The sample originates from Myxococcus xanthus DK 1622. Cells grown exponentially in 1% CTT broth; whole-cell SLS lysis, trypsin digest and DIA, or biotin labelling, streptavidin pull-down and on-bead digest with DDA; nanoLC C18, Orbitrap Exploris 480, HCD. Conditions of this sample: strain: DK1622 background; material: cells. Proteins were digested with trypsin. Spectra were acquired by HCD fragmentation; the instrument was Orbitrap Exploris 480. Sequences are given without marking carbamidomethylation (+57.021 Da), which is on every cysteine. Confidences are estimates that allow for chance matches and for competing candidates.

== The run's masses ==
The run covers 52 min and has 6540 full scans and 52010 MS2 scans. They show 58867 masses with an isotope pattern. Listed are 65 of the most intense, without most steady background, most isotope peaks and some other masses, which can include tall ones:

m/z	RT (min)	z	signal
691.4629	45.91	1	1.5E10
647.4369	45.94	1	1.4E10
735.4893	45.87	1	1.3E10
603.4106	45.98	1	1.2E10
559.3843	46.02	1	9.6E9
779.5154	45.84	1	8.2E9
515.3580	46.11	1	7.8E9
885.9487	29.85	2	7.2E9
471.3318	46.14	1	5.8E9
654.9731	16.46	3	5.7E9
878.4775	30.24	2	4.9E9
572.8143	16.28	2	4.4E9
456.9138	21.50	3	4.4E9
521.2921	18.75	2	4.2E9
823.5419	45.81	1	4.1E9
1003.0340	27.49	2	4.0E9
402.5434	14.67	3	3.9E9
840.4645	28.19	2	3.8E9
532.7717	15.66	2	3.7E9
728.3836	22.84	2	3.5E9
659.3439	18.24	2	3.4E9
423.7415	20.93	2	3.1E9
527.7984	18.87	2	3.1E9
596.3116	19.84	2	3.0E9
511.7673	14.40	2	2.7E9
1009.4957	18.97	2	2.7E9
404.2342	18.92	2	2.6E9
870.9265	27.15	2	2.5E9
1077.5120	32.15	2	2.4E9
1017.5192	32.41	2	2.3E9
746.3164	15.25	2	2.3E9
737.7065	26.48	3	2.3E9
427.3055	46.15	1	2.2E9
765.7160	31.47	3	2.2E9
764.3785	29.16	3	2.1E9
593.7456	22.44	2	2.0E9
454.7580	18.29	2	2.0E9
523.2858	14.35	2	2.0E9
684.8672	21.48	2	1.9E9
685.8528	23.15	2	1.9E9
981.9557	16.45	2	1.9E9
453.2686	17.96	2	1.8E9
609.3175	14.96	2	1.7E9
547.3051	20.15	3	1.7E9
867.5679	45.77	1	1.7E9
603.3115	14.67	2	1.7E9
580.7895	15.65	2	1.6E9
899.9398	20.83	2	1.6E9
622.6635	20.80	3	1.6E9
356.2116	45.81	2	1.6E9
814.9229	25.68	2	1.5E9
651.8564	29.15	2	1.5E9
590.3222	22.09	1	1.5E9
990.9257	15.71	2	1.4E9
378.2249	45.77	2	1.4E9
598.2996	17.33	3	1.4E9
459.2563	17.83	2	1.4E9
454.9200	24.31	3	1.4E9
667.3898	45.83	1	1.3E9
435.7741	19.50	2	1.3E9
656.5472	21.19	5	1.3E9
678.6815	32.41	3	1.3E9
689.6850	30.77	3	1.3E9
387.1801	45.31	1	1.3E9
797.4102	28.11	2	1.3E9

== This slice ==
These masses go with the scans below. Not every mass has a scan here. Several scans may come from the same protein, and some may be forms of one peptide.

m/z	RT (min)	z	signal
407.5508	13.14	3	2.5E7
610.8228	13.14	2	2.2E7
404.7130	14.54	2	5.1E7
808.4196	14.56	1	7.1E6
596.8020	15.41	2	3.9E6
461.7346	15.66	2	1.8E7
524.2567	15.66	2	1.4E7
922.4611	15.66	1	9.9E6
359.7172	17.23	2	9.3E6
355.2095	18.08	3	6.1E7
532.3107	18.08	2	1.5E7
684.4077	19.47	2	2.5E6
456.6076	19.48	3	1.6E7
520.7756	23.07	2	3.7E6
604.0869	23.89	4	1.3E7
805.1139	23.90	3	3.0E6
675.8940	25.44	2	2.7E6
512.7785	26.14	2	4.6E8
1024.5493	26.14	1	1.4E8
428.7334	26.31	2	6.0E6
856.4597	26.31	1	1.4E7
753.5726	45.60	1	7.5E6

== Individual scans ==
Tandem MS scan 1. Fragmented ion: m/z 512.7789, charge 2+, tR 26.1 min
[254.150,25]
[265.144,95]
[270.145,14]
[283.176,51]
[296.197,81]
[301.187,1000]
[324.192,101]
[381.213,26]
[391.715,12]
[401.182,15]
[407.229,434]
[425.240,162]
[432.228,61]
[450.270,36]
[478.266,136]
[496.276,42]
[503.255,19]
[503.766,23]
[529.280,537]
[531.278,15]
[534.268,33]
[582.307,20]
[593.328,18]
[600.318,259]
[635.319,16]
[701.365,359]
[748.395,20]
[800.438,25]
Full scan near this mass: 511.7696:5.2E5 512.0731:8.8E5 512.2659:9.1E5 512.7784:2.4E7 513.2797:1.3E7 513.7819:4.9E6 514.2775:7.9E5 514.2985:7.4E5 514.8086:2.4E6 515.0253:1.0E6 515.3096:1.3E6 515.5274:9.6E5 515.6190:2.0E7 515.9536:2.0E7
Candidates, best first:
* [Gln->pyro-Glu]-QLVTAPMPGK (99%)
Protein: Biotin/lipoic acid binding domain protein (MXAN_1110, Q1DDA3)
Identified fragments: 301.19: y3, 529.28: y5, 407.23: b4-H2O, 701.37: y7, 600.32: y6, 425.24: b4, 478.27: b5-H2O, 324.19: b3, 265.14: y5++, 296.20: a3, 432.23: y4, 283.18: y3-H2O, 496.28: b5, 800.44: y8, 593.33: b6, 270.15: internal TAP, 391.72: y8-H2O++

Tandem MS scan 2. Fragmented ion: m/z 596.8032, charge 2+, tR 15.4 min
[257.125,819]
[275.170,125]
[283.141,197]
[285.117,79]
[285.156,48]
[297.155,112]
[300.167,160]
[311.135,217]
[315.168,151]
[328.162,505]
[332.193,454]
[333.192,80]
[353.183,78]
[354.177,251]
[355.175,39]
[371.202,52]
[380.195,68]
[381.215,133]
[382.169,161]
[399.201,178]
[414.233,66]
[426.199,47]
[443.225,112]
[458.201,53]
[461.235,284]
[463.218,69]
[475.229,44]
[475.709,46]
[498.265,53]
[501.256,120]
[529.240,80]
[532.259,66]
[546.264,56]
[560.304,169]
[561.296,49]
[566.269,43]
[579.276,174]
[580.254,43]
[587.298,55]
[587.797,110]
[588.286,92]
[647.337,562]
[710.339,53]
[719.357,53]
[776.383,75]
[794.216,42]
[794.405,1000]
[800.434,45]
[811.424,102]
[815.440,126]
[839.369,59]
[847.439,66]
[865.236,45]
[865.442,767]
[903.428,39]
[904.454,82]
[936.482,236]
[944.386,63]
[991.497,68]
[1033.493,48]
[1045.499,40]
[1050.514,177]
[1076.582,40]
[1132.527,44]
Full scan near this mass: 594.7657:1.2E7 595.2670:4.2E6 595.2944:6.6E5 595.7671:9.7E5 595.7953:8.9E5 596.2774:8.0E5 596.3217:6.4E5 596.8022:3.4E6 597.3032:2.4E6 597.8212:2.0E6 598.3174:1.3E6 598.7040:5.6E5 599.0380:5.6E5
Candidates, best first:
* AANAAFSVEGKQ (99%)
Protein: Biotin/lipoic acid binding domain protein (MXAN_1110, Q1DDA3)
Identified fragments: 794.41: y7, 257.13: b3, 865.44: y8, 647.34: y6, 328.16: b4, 332.19: y3, 461.24: y4, 936.48: y9, 311.14: b4-NH3, 399.20: b5, 1050.51: y10, 560.30: y5, 382.17: b5-NH3, 300.17: a4, 315.17: y3-NH3, 275.17: y2, 443.23: y4-H2O, 587.80: p-H2O++, 588.29: p-NH3++, 529.24: b6-NH3, 463.22: internal FSVE, 414.23: internal VEGK, 847.44: y8-H2O, 546.26: b6, 371.20: a5, 1033.49: y10-NH3

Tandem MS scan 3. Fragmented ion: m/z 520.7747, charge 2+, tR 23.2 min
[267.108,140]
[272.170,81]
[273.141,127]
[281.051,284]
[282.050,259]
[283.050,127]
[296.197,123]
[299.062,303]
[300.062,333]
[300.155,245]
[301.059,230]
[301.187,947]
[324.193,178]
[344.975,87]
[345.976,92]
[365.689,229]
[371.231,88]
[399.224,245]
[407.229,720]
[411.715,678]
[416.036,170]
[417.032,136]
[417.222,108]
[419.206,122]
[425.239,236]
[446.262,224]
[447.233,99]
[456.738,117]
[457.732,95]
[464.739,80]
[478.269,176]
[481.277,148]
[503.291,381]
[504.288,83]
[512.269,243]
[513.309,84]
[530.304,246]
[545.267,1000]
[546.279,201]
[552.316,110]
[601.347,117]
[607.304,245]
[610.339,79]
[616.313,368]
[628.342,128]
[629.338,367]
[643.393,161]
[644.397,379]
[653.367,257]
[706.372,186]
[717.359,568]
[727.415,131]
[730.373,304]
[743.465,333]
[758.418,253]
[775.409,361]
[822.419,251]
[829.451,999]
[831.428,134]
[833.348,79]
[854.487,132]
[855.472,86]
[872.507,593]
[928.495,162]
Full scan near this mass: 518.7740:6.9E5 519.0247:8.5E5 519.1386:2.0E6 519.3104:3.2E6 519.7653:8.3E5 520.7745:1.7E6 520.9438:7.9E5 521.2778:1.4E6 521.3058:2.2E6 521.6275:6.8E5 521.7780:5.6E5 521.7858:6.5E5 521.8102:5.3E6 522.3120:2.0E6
Against scan 1, the neutral mass is about 15.99 Da heavier. Recurring here: that scan's b3, b4 and y3. Shifted by that mass, divided by the ion's charge: that scan's y5++ to 273.14, y6 to 616.31, y7 to 717.36.
Candidates, best first:
* [Gln->pyro-Glu]-QLVTAPM[Oxidation]PGK (90%)
Protein: Biotin/lipoic acid binding domain protein (MXAN_1110, Q1DDA3)
Identified fragments: 301.19: y3, 407.23: b4-H2O, 717.36: y7, 616.31: y6, 425.24: b4, 324.19: b3, 478.27: b5-H2O, 481.28: y5-CH4SO, 273.14: y5++, 296.20: a3, 552.32: y6-CH4SO
Apparently also in the isolation window: IVADILAGNR (2+), giving 399.22: b4, 417.22: y4, 530.30: y5, 643.39: y6, 758.42: y7, 829.45: y8

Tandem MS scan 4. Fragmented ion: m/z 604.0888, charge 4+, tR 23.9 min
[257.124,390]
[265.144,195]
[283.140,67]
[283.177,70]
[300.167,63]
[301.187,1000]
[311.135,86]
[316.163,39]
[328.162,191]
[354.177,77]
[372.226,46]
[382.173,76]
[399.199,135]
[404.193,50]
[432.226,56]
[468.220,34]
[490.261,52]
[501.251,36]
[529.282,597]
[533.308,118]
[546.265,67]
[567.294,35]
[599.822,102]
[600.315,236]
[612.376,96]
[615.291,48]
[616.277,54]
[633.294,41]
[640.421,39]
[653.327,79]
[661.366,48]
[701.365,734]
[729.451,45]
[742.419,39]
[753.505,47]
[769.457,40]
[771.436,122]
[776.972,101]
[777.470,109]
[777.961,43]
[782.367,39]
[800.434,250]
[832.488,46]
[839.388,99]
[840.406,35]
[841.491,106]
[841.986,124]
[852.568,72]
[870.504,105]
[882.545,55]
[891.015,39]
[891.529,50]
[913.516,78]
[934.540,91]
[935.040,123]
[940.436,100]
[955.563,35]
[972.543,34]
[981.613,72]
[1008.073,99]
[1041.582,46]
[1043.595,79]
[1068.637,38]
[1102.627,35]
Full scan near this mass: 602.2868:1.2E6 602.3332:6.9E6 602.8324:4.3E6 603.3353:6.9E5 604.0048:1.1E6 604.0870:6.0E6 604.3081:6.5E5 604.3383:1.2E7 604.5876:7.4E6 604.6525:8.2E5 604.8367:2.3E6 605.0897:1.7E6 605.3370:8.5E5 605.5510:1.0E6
Relative to scan 2, the neutral mass is about 1220.73 Da heavier. Shared peaks include that scan's b3, b4, b5 and b6.
Candidates, best first:
* AANAAFSVEGKQLVTAPMPGKVVK (90%)
Protein: Biotin/lipoic acid binding domain protein (MXAN_1110, Q1DDA3)
Identified fragments: 257.12: b3, 328.16: b4, 399.20: b5, 841.99: y16++ 13C, 935.04: y18++ 13C, 777.47: y15++ 13C, 841.49: y16++, 599.82: p-NH3++++, 776.97: y15++, 1008.07: y19++, 934.54: y18++, 311.14: b4-NH3, 1043.60: y20++, 382.17: b5-NH3, 283.18: internal PGK, 546.27: b6, 300.17: a4, 616.28: b7-NH3, 404.19: internal NAAF, 615.29: b7-H2O, 832.49: y16-H2O++, 633.29: b7, 891.02: y17++

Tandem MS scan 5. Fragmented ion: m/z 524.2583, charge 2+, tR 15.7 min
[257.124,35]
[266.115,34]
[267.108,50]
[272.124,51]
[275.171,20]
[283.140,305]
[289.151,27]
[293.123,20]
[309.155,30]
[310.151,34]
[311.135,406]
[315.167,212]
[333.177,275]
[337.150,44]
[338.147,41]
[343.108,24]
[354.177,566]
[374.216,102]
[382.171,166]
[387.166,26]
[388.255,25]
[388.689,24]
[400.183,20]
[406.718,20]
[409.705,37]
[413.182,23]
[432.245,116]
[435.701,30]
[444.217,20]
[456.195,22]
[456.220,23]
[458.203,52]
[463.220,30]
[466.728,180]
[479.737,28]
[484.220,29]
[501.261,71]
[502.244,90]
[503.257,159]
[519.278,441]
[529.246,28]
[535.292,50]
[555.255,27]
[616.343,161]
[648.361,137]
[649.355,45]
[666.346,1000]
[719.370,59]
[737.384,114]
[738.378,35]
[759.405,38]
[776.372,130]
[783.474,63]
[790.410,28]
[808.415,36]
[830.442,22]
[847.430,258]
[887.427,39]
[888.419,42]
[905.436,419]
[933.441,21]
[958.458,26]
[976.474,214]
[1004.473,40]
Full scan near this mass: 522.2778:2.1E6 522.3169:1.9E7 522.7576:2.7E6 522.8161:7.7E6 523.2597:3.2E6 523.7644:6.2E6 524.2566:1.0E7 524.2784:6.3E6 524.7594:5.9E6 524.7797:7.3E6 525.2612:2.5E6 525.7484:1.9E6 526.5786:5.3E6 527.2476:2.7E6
Candidates, best first:
* AAN[Ammonia-loss]AAFSVEGK (75%)
Protein: Biotin/lipoic acid binding domain protein (MXAN_1110, Q1DDA3), if the peptide is right
Identified fragments: 666.35: y6, 354.18: a5, 519.28: y5, 905.44: y9, 311.14: b4, 283.14: a4, 333.18: y3, 976.47: y10, 315.17: y3-H2O, 382.17: b5, 432.25: y4, 737.38: y7, 719.37: y7-H2O, 887.43: y9-H2O, 808.42: y8, 463.22: internal FSVE, 790.41: y8-H2O, 479.74: y10-H2O++, 529.25: b6, 958.46: y10-H2O, 387.17: internal N[Ammonia-loss]AAF, 444.22: y9-H2O++, 293.12: b4-H2O

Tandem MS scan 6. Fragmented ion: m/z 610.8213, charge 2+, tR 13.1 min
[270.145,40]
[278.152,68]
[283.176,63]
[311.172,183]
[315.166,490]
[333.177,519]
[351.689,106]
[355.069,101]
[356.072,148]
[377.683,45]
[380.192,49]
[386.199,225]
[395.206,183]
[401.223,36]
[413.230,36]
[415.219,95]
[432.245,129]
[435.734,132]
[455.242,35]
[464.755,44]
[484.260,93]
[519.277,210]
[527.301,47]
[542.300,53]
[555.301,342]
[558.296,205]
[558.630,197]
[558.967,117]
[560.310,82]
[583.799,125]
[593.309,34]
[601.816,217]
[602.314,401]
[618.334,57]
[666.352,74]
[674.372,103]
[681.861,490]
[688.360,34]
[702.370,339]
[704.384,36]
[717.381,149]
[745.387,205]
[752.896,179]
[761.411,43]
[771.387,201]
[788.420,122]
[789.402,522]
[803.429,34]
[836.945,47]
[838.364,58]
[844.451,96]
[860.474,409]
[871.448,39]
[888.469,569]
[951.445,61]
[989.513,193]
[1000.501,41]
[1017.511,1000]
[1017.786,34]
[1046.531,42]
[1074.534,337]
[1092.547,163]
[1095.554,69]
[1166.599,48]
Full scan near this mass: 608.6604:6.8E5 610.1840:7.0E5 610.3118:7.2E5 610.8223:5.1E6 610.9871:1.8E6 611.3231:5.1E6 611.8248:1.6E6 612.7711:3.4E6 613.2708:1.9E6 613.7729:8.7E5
Candidates, best first:
* RAANAAFSVEGK (99%)
Protein: Biotin/lipoic acid binding domain protein (MXAN_1110, Q1DDA3)
Identified fragments: 1017.51: b10, 888.47: b9, 789.40: b8, 333.18: y3, 315.17: y3-H2O, 860.47: a9, 602.31: p-NH3++, 555.30: b6, 702.37: b7, 1074.53: b11, 386.20: b8-H2O++, 601.82: p-H2O++, 519.28: y5, 771.39: b8-H2O, 989.51: a10, 395.21: b8++, 435.73: b9-H2O++, 432.25: y4, 351.69: b7++, 674.37: a7, 415.22: y4-NH3, 484.26: b5, 666.35: y6, 278.15: b6++, 527.30: a6, 761.41: a8, 1046.53: y11-H2O, 871.45: b9-NH3, 413.23: b4

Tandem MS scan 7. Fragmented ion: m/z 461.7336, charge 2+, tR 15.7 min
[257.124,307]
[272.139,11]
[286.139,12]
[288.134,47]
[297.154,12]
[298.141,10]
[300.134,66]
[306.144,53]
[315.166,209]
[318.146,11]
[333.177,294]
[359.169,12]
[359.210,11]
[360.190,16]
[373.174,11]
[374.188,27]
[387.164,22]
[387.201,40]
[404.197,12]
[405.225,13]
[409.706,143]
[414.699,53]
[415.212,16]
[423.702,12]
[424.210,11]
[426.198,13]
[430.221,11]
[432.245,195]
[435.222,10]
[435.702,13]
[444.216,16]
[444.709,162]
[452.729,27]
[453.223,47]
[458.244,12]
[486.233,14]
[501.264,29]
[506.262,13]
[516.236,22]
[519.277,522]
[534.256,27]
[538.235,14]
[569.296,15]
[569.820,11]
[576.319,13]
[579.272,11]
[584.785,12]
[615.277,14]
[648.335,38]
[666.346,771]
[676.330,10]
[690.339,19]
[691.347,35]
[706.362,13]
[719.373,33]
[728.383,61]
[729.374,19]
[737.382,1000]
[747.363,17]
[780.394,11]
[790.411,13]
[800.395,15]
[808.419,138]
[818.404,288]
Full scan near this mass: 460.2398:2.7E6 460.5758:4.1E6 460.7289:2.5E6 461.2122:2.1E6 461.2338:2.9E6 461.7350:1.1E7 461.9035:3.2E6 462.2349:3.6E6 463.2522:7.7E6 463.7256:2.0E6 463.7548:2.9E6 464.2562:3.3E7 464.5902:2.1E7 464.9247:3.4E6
Against scan 6, this peptide measures about 298.18 Da lighter. Recurring here: scan 6's y3, y4, y5 and y6. Shifted by that mass: that scan's b6 to 257.12 (b3 here), b7 to 404.20 (b4 here).
Candidates, best first:
* NAAFSVEGK (99%)
Protein: Biotin/lipoic acid binding domain protein (MXAN_1110, Q1DDA3)
Identified fragments: 737.38: y7, 666.35: y6, 519.28: y5, 257.12: b3, 333.18: y3, 315.17: y3-H2O, 432.25: y4, 808.42: y8, 306.14: internal AFS, 453.22: p-NH3++, 288.13: internal AFS-H2O, 648.34: y6-H2O, 719.37: y7-H2O, 501.26: y5-H2O, 452.73: p-H2O++, 387.16: b4-NH3, 360.19: y7-H2O++, 790.41: y8-H2O, 286.14: internal VEG, 404.20: b4, 373.17: internal SVEG

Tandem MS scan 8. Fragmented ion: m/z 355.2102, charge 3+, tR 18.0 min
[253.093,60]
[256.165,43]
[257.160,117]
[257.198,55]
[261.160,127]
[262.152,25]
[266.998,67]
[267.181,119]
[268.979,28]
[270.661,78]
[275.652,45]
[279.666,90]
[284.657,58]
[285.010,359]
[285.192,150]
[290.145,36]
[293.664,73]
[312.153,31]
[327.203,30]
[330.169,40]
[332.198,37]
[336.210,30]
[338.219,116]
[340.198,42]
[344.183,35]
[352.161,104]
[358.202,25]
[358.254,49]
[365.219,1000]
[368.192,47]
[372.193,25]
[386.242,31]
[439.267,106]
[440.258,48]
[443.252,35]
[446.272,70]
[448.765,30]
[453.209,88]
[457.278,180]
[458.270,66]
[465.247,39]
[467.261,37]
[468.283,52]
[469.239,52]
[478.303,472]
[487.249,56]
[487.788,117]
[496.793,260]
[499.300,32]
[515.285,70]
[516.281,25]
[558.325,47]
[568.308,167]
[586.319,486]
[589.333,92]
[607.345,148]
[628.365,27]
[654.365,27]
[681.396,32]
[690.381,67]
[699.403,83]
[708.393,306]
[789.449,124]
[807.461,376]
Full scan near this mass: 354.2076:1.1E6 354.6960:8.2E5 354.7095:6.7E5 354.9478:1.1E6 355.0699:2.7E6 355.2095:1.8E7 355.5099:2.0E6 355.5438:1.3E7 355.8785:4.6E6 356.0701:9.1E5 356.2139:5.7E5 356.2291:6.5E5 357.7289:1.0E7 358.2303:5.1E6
Candidates, best first:
* AGKVTELFAK (99%)
Protein: Biotin/lipoic acid binding domain protein (MXAN_1110, Q1DDA3)
Identified fragments: 365.22: y3, 586.32: b6, 478.30: y4, 807.46: y7, 708.39: y6, 496.79: y9++, 457.28: b5, 568.31: b6-H2O, 285.19: internal GKV, 607.35: y5, 261.16: internal LF, 789.45: y7-H2O, 257.16: b3, 487.79: y9-H2O++, 338.22: b4-H2O, 439.27: b5-H2O, 589.33: y5-H2O, 699.40: b7, 293.66: b6++, 690.38: y6-H2O, 284.66: b6-H2O++, 468.28: y8++, 558.33: a6, 332.20: internal LFA, 344.18: internal TEL, 443.25: internal VTEL, 681.40: b7-H2O, 386.24: internal GKVT

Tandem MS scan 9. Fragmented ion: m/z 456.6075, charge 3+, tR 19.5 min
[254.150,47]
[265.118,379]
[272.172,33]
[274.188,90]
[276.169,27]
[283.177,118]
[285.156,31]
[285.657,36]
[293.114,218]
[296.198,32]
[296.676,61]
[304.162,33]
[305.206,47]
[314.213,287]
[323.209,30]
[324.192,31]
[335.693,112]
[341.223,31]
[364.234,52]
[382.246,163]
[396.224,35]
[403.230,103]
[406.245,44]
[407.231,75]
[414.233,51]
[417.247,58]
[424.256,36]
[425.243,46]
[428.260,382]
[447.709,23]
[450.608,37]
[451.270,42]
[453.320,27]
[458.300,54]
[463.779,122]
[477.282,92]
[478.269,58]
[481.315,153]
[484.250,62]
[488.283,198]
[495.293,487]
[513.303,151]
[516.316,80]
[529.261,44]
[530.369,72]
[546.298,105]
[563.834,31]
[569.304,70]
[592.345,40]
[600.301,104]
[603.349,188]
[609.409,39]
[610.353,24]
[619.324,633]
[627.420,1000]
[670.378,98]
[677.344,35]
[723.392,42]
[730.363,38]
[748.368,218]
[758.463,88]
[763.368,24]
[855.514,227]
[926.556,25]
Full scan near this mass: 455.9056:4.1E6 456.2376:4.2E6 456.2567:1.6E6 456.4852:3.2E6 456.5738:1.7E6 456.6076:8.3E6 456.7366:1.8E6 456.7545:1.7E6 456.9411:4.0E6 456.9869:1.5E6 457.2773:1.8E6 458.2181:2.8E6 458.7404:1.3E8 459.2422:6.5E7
Candidates, best first:
* QLVTAPMPGKVVK (99%)
Protein: Biotin/lipoic acid binding domain protein (MXAN_1110, Q1DDA3)
Identified fragments: 627.42: y6, 495.29: b5-H2O, 428.26: y8++, 314.21: y6++, 855.51: y8, 382.25: internal PGKV, 481.32: internal PGKVV, 513.30: b5, 463.78: y9++, 283.18: internal PGK, 758.46: y7, 530.37: y5, 425.24: b4-NH3, 723.39: b7-H2O, 592.35: b6-H2O, 450.61: p-H2O+++, 424.26: b4-H2O, 324.19: b3-NH3, 341.22: b3, 563.83: y11++, 323.21: b3-H2O, 926.56: y9, 610.35: b6

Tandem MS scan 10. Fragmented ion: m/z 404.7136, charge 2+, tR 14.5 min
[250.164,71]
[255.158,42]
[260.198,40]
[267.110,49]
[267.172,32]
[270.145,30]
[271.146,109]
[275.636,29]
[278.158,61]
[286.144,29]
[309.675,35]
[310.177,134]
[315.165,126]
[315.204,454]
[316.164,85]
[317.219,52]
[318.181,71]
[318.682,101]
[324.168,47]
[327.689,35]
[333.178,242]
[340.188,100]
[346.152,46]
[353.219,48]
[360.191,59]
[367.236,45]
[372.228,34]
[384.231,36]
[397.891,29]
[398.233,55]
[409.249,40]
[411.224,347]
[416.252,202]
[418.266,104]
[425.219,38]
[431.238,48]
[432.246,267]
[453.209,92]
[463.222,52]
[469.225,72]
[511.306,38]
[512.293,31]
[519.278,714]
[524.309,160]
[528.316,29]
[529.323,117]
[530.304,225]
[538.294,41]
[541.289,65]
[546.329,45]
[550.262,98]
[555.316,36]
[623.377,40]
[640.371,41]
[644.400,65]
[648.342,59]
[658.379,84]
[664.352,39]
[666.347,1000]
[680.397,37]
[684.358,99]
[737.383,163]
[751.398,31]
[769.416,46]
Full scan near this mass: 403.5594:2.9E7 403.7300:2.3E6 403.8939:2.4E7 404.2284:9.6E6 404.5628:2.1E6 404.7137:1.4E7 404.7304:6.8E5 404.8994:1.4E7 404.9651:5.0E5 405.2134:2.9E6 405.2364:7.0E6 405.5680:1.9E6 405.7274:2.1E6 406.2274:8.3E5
Compared with scan 7, the neutral mass is about 114.04 Da lighter. The peaks in common include that scan's y3, y4, y5, y6 and y7.
Candidates, best first:
* AAFSVEGK (99%)
Protein: Biotin/lipoic acid binding domain protein (MXAN_1110, Q1DDA3)
Identified fragments: 666.35: y6, 519.28: y5, 432.25: y4, 333.18: y3, 737.38: y7, 315.17: y3-H2O, 360.19: y7-H2O++, 648.34: y6-H2O, 463.22: internal FSVE

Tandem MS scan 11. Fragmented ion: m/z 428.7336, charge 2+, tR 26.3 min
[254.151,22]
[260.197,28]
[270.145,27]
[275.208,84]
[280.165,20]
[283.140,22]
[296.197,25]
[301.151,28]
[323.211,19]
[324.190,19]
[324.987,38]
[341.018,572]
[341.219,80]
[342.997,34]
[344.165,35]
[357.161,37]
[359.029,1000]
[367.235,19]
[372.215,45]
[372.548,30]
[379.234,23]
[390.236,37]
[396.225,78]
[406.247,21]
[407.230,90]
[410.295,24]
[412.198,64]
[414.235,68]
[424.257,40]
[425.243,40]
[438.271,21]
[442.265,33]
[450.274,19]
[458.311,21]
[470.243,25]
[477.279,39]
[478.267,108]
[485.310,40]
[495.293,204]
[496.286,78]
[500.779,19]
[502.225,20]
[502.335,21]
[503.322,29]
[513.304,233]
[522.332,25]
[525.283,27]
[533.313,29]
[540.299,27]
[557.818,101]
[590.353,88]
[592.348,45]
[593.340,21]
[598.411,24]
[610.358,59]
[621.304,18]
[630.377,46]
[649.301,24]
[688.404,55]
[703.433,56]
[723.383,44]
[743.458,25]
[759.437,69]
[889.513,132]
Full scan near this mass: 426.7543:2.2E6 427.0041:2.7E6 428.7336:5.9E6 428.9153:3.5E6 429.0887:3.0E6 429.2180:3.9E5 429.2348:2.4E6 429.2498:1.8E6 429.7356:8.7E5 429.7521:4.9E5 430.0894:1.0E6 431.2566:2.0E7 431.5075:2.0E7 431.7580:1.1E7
Relative to scan 9, this peptide measures about 511.35 Da lighter. Recurring here: that scan's b3, b5 and b6. Shifted by that mass: that scan's y8 to 344.17 (y3 here).
Candidates, best first:
* QLVTAPMP (95%)
Protein: Biotin/lipoic acid binding domain protein (MXAN_1110, Q1DDA3)
Identified fragments: 513.30: b5, 495.29: b5-H2O, 341.22: b3, 610.36: b6, 592.35: b6-H2O, 723.38: b7-H2O, 424.26: b4-H2O, 425.24: b4-NH3, 485.31: a5, 344.17: y3, 442.27: b4, 270.15: internal TAP, 324.19: b3-NH3, 323.21: b3-H2O

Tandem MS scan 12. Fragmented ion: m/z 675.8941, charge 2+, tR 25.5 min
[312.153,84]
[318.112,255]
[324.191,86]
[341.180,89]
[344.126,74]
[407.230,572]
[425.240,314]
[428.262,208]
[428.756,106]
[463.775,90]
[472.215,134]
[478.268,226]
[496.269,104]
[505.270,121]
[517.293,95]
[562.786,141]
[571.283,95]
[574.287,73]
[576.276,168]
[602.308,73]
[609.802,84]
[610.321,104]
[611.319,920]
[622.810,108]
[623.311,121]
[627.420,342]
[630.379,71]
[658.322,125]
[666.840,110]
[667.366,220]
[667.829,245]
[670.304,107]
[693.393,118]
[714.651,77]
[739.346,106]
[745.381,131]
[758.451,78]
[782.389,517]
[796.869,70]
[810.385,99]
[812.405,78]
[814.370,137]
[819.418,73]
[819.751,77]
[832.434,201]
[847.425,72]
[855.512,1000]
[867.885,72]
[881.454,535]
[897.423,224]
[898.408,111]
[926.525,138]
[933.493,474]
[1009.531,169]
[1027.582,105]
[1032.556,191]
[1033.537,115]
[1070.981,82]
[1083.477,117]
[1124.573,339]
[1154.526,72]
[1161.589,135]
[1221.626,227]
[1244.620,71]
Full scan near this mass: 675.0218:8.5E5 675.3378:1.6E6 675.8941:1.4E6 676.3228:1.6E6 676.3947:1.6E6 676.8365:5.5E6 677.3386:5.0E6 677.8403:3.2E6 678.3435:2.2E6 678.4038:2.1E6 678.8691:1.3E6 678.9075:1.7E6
Relative to scan 9, this peptide measures about 17.03 Da lighter. Shared peaks include that scan's y6, y7, y8, y8++ and y9++. Moved by the same mass: that scan's b3 to 324.19, b5 to 496.27.
Candidates, best first:
* [Gln->pyro-Glu]-QLVTAPMPGKVVK (90%)
Protein: Biotin/lipoic acid binding domain protein (MXAN_1110, Q1DDA3)
Identified fragments: 855.51: y8, 407.23: b4-H2O, 627.42: y6, 425.24: b4, 478.27: b5-H2O, 428.26: y8++, 1027.58: y10, 496.27: b5, 463.78: y9++, 324.19: b3, 758.45: y7

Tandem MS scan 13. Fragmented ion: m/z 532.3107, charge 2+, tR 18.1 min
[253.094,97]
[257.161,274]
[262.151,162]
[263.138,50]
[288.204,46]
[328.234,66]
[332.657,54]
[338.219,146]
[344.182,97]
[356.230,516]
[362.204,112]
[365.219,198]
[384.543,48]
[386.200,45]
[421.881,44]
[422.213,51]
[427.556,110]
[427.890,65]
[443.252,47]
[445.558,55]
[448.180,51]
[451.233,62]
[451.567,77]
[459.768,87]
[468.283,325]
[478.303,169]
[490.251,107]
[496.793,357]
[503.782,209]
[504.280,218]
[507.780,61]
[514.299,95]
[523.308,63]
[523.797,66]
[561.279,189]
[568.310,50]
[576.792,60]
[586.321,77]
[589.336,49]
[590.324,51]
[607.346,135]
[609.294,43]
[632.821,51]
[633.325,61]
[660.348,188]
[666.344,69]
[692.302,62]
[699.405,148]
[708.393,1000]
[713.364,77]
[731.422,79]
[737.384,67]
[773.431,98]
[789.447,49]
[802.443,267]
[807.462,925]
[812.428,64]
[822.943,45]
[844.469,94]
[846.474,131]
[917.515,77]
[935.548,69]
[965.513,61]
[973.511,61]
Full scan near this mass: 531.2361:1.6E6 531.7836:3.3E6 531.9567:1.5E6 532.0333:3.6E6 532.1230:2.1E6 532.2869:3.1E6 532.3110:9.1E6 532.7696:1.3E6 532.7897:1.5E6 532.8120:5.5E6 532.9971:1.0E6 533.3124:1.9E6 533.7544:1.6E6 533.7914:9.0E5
The same neutral mass as scan 8, in a different charge state and at about the same time. Shared peaks include scan 8's b7, y3, y4, y5, y6, y7, y8++ and y9++.
Candidates, best first:
* AGKVTELFAK (99%)
Protein: Biotin/lipoic acid binding domain protein (MXAN_1110, Q1DDA3)
Identified fragments: 708.39: y6, 807.46: y7, 356.23: b4, 496.79: y9++, 468.28: y8++, 257.16: b3, 365.22: y3, 478.30: y4, 699.41: b7, 338.22: b4-H2O, 607.35: y5, 846.47: b8, 344.18: internal TEL, 459.77: y8-NH3++, 586.32: b6, 917.52: b9, 935.55: y8, 523.80: p-NH3++, 328.23: a4, 523.31: p-H2O++, 590.32: y5-NH3, 568.31: b6-H2O, 789.45: y7-H2O, 589.34: y5-H2O, 443.25: internal VTEL
Apparently also in the isolation window: KAAAAVHPNPGHEALVAWER (4+), giving 561.28: y4, 660.35: y5, 773.43: y6, 844.47: y7, 973.51: y8

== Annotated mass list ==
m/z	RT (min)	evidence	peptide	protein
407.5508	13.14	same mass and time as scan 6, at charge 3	RAANAAFSVEGK	Biotin/lipoic acid binding domain protein (Q1DDA3)
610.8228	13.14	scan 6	RAANAAFSVEGK	Biotin/lipoic acid binding domain protein (Q1DDA3)
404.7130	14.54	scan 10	AAFSVEGK	Biotin/lipoic acid binding domain protein (Q1DDA3)
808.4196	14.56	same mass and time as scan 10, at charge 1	AAFSVEGK	Biotin/lipoic acid binding domain protein (Q1DDA3)
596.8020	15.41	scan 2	AANAAFSVEGKQ	Biotin/lipoic acid binding domain protein (Q1DDA3)
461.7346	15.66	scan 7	NAAFSVEGK	Biotin/lipoic acid binding domain protein (Q1DDA3)
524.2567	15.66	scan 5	AAN[Ammonia-loss]AAFSVEGK (uncertain)	Biotin/lipoic acid binding domain protein (Q1DDA3), if the peptide is right
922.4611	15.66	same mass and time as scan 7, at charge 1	NAAFSVEGK	Biotin/lipoic acid binding domain protein (Q1DDA3)
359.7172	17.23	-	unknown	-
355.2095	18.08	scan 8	AGKVTELFAK	Biotin/lipoic acid binding domain protein (Q1DDA3)
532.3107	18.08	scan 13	AGKVTELFAK	Biotin/lipoic acid binding domain protein (Q1DDA3)
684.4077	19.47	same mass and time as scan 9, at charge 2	QLVTAPMPGKVVK	Biotin/lipoic acid binding domain protein (Q1DDA3)
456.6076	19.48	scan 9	QLVTAPMPGKVVK	Biotin/lipoic acid binding domain protein (Q1DDA3)
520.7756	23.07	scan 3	[Gln->pyro-Glu]-QLVTAPM[Oxidation]PGK	Biotin/lipoic acid binding domain protein (Q1DDA3)
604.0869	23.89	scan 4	AANAAFSVEGKQLVTAPMPGKVVK	Biotin/lipoic acid binding domain protein (Q1DDA3)
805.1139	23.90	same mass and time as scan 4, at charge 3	AANAAFSVEGKQLVTAPMPGKVVK	Biotin/lipoic acid binding domain protein (Q1DDA3)
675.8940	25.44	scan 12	[Gln->pyro-Glu]-QLVTAPMPGKVVK	Biotin/lipoic acid binding domain protein (Q1DDA3)
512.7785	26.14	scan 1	[Gln->pyro-Glu]-QLVTAPMPGK	Biotin/lipoic acid binding domain protein (Q1DDA3)
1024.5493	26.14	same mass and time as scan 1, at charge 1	[Gln->pyro-Glu]-QLVTAPMPGK	Biotin/lipoic acid binding domain protein (Q1DDA3)
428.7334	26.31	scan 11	QLVTAPMP	Biotin/lipoic acid binding domain protein (Q1DDA3)
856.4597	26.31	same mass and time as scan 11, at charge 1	QLVTAPMP	Biotin/lipoic acid binding domain protein (Q1DDA3)
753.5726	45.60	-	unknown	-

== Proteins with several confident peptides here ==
- Scans 1, 2, 3, 4, 6, 7, 8, 9, 10, 11, 12 and 13: 9 peptides of Biotin/lipoic acid binding domain protein (MXAN_1110, Q1DDA3). These scans cover residues 89-113 and 145-154 of its 169 residues. Scan 5 may belong here too.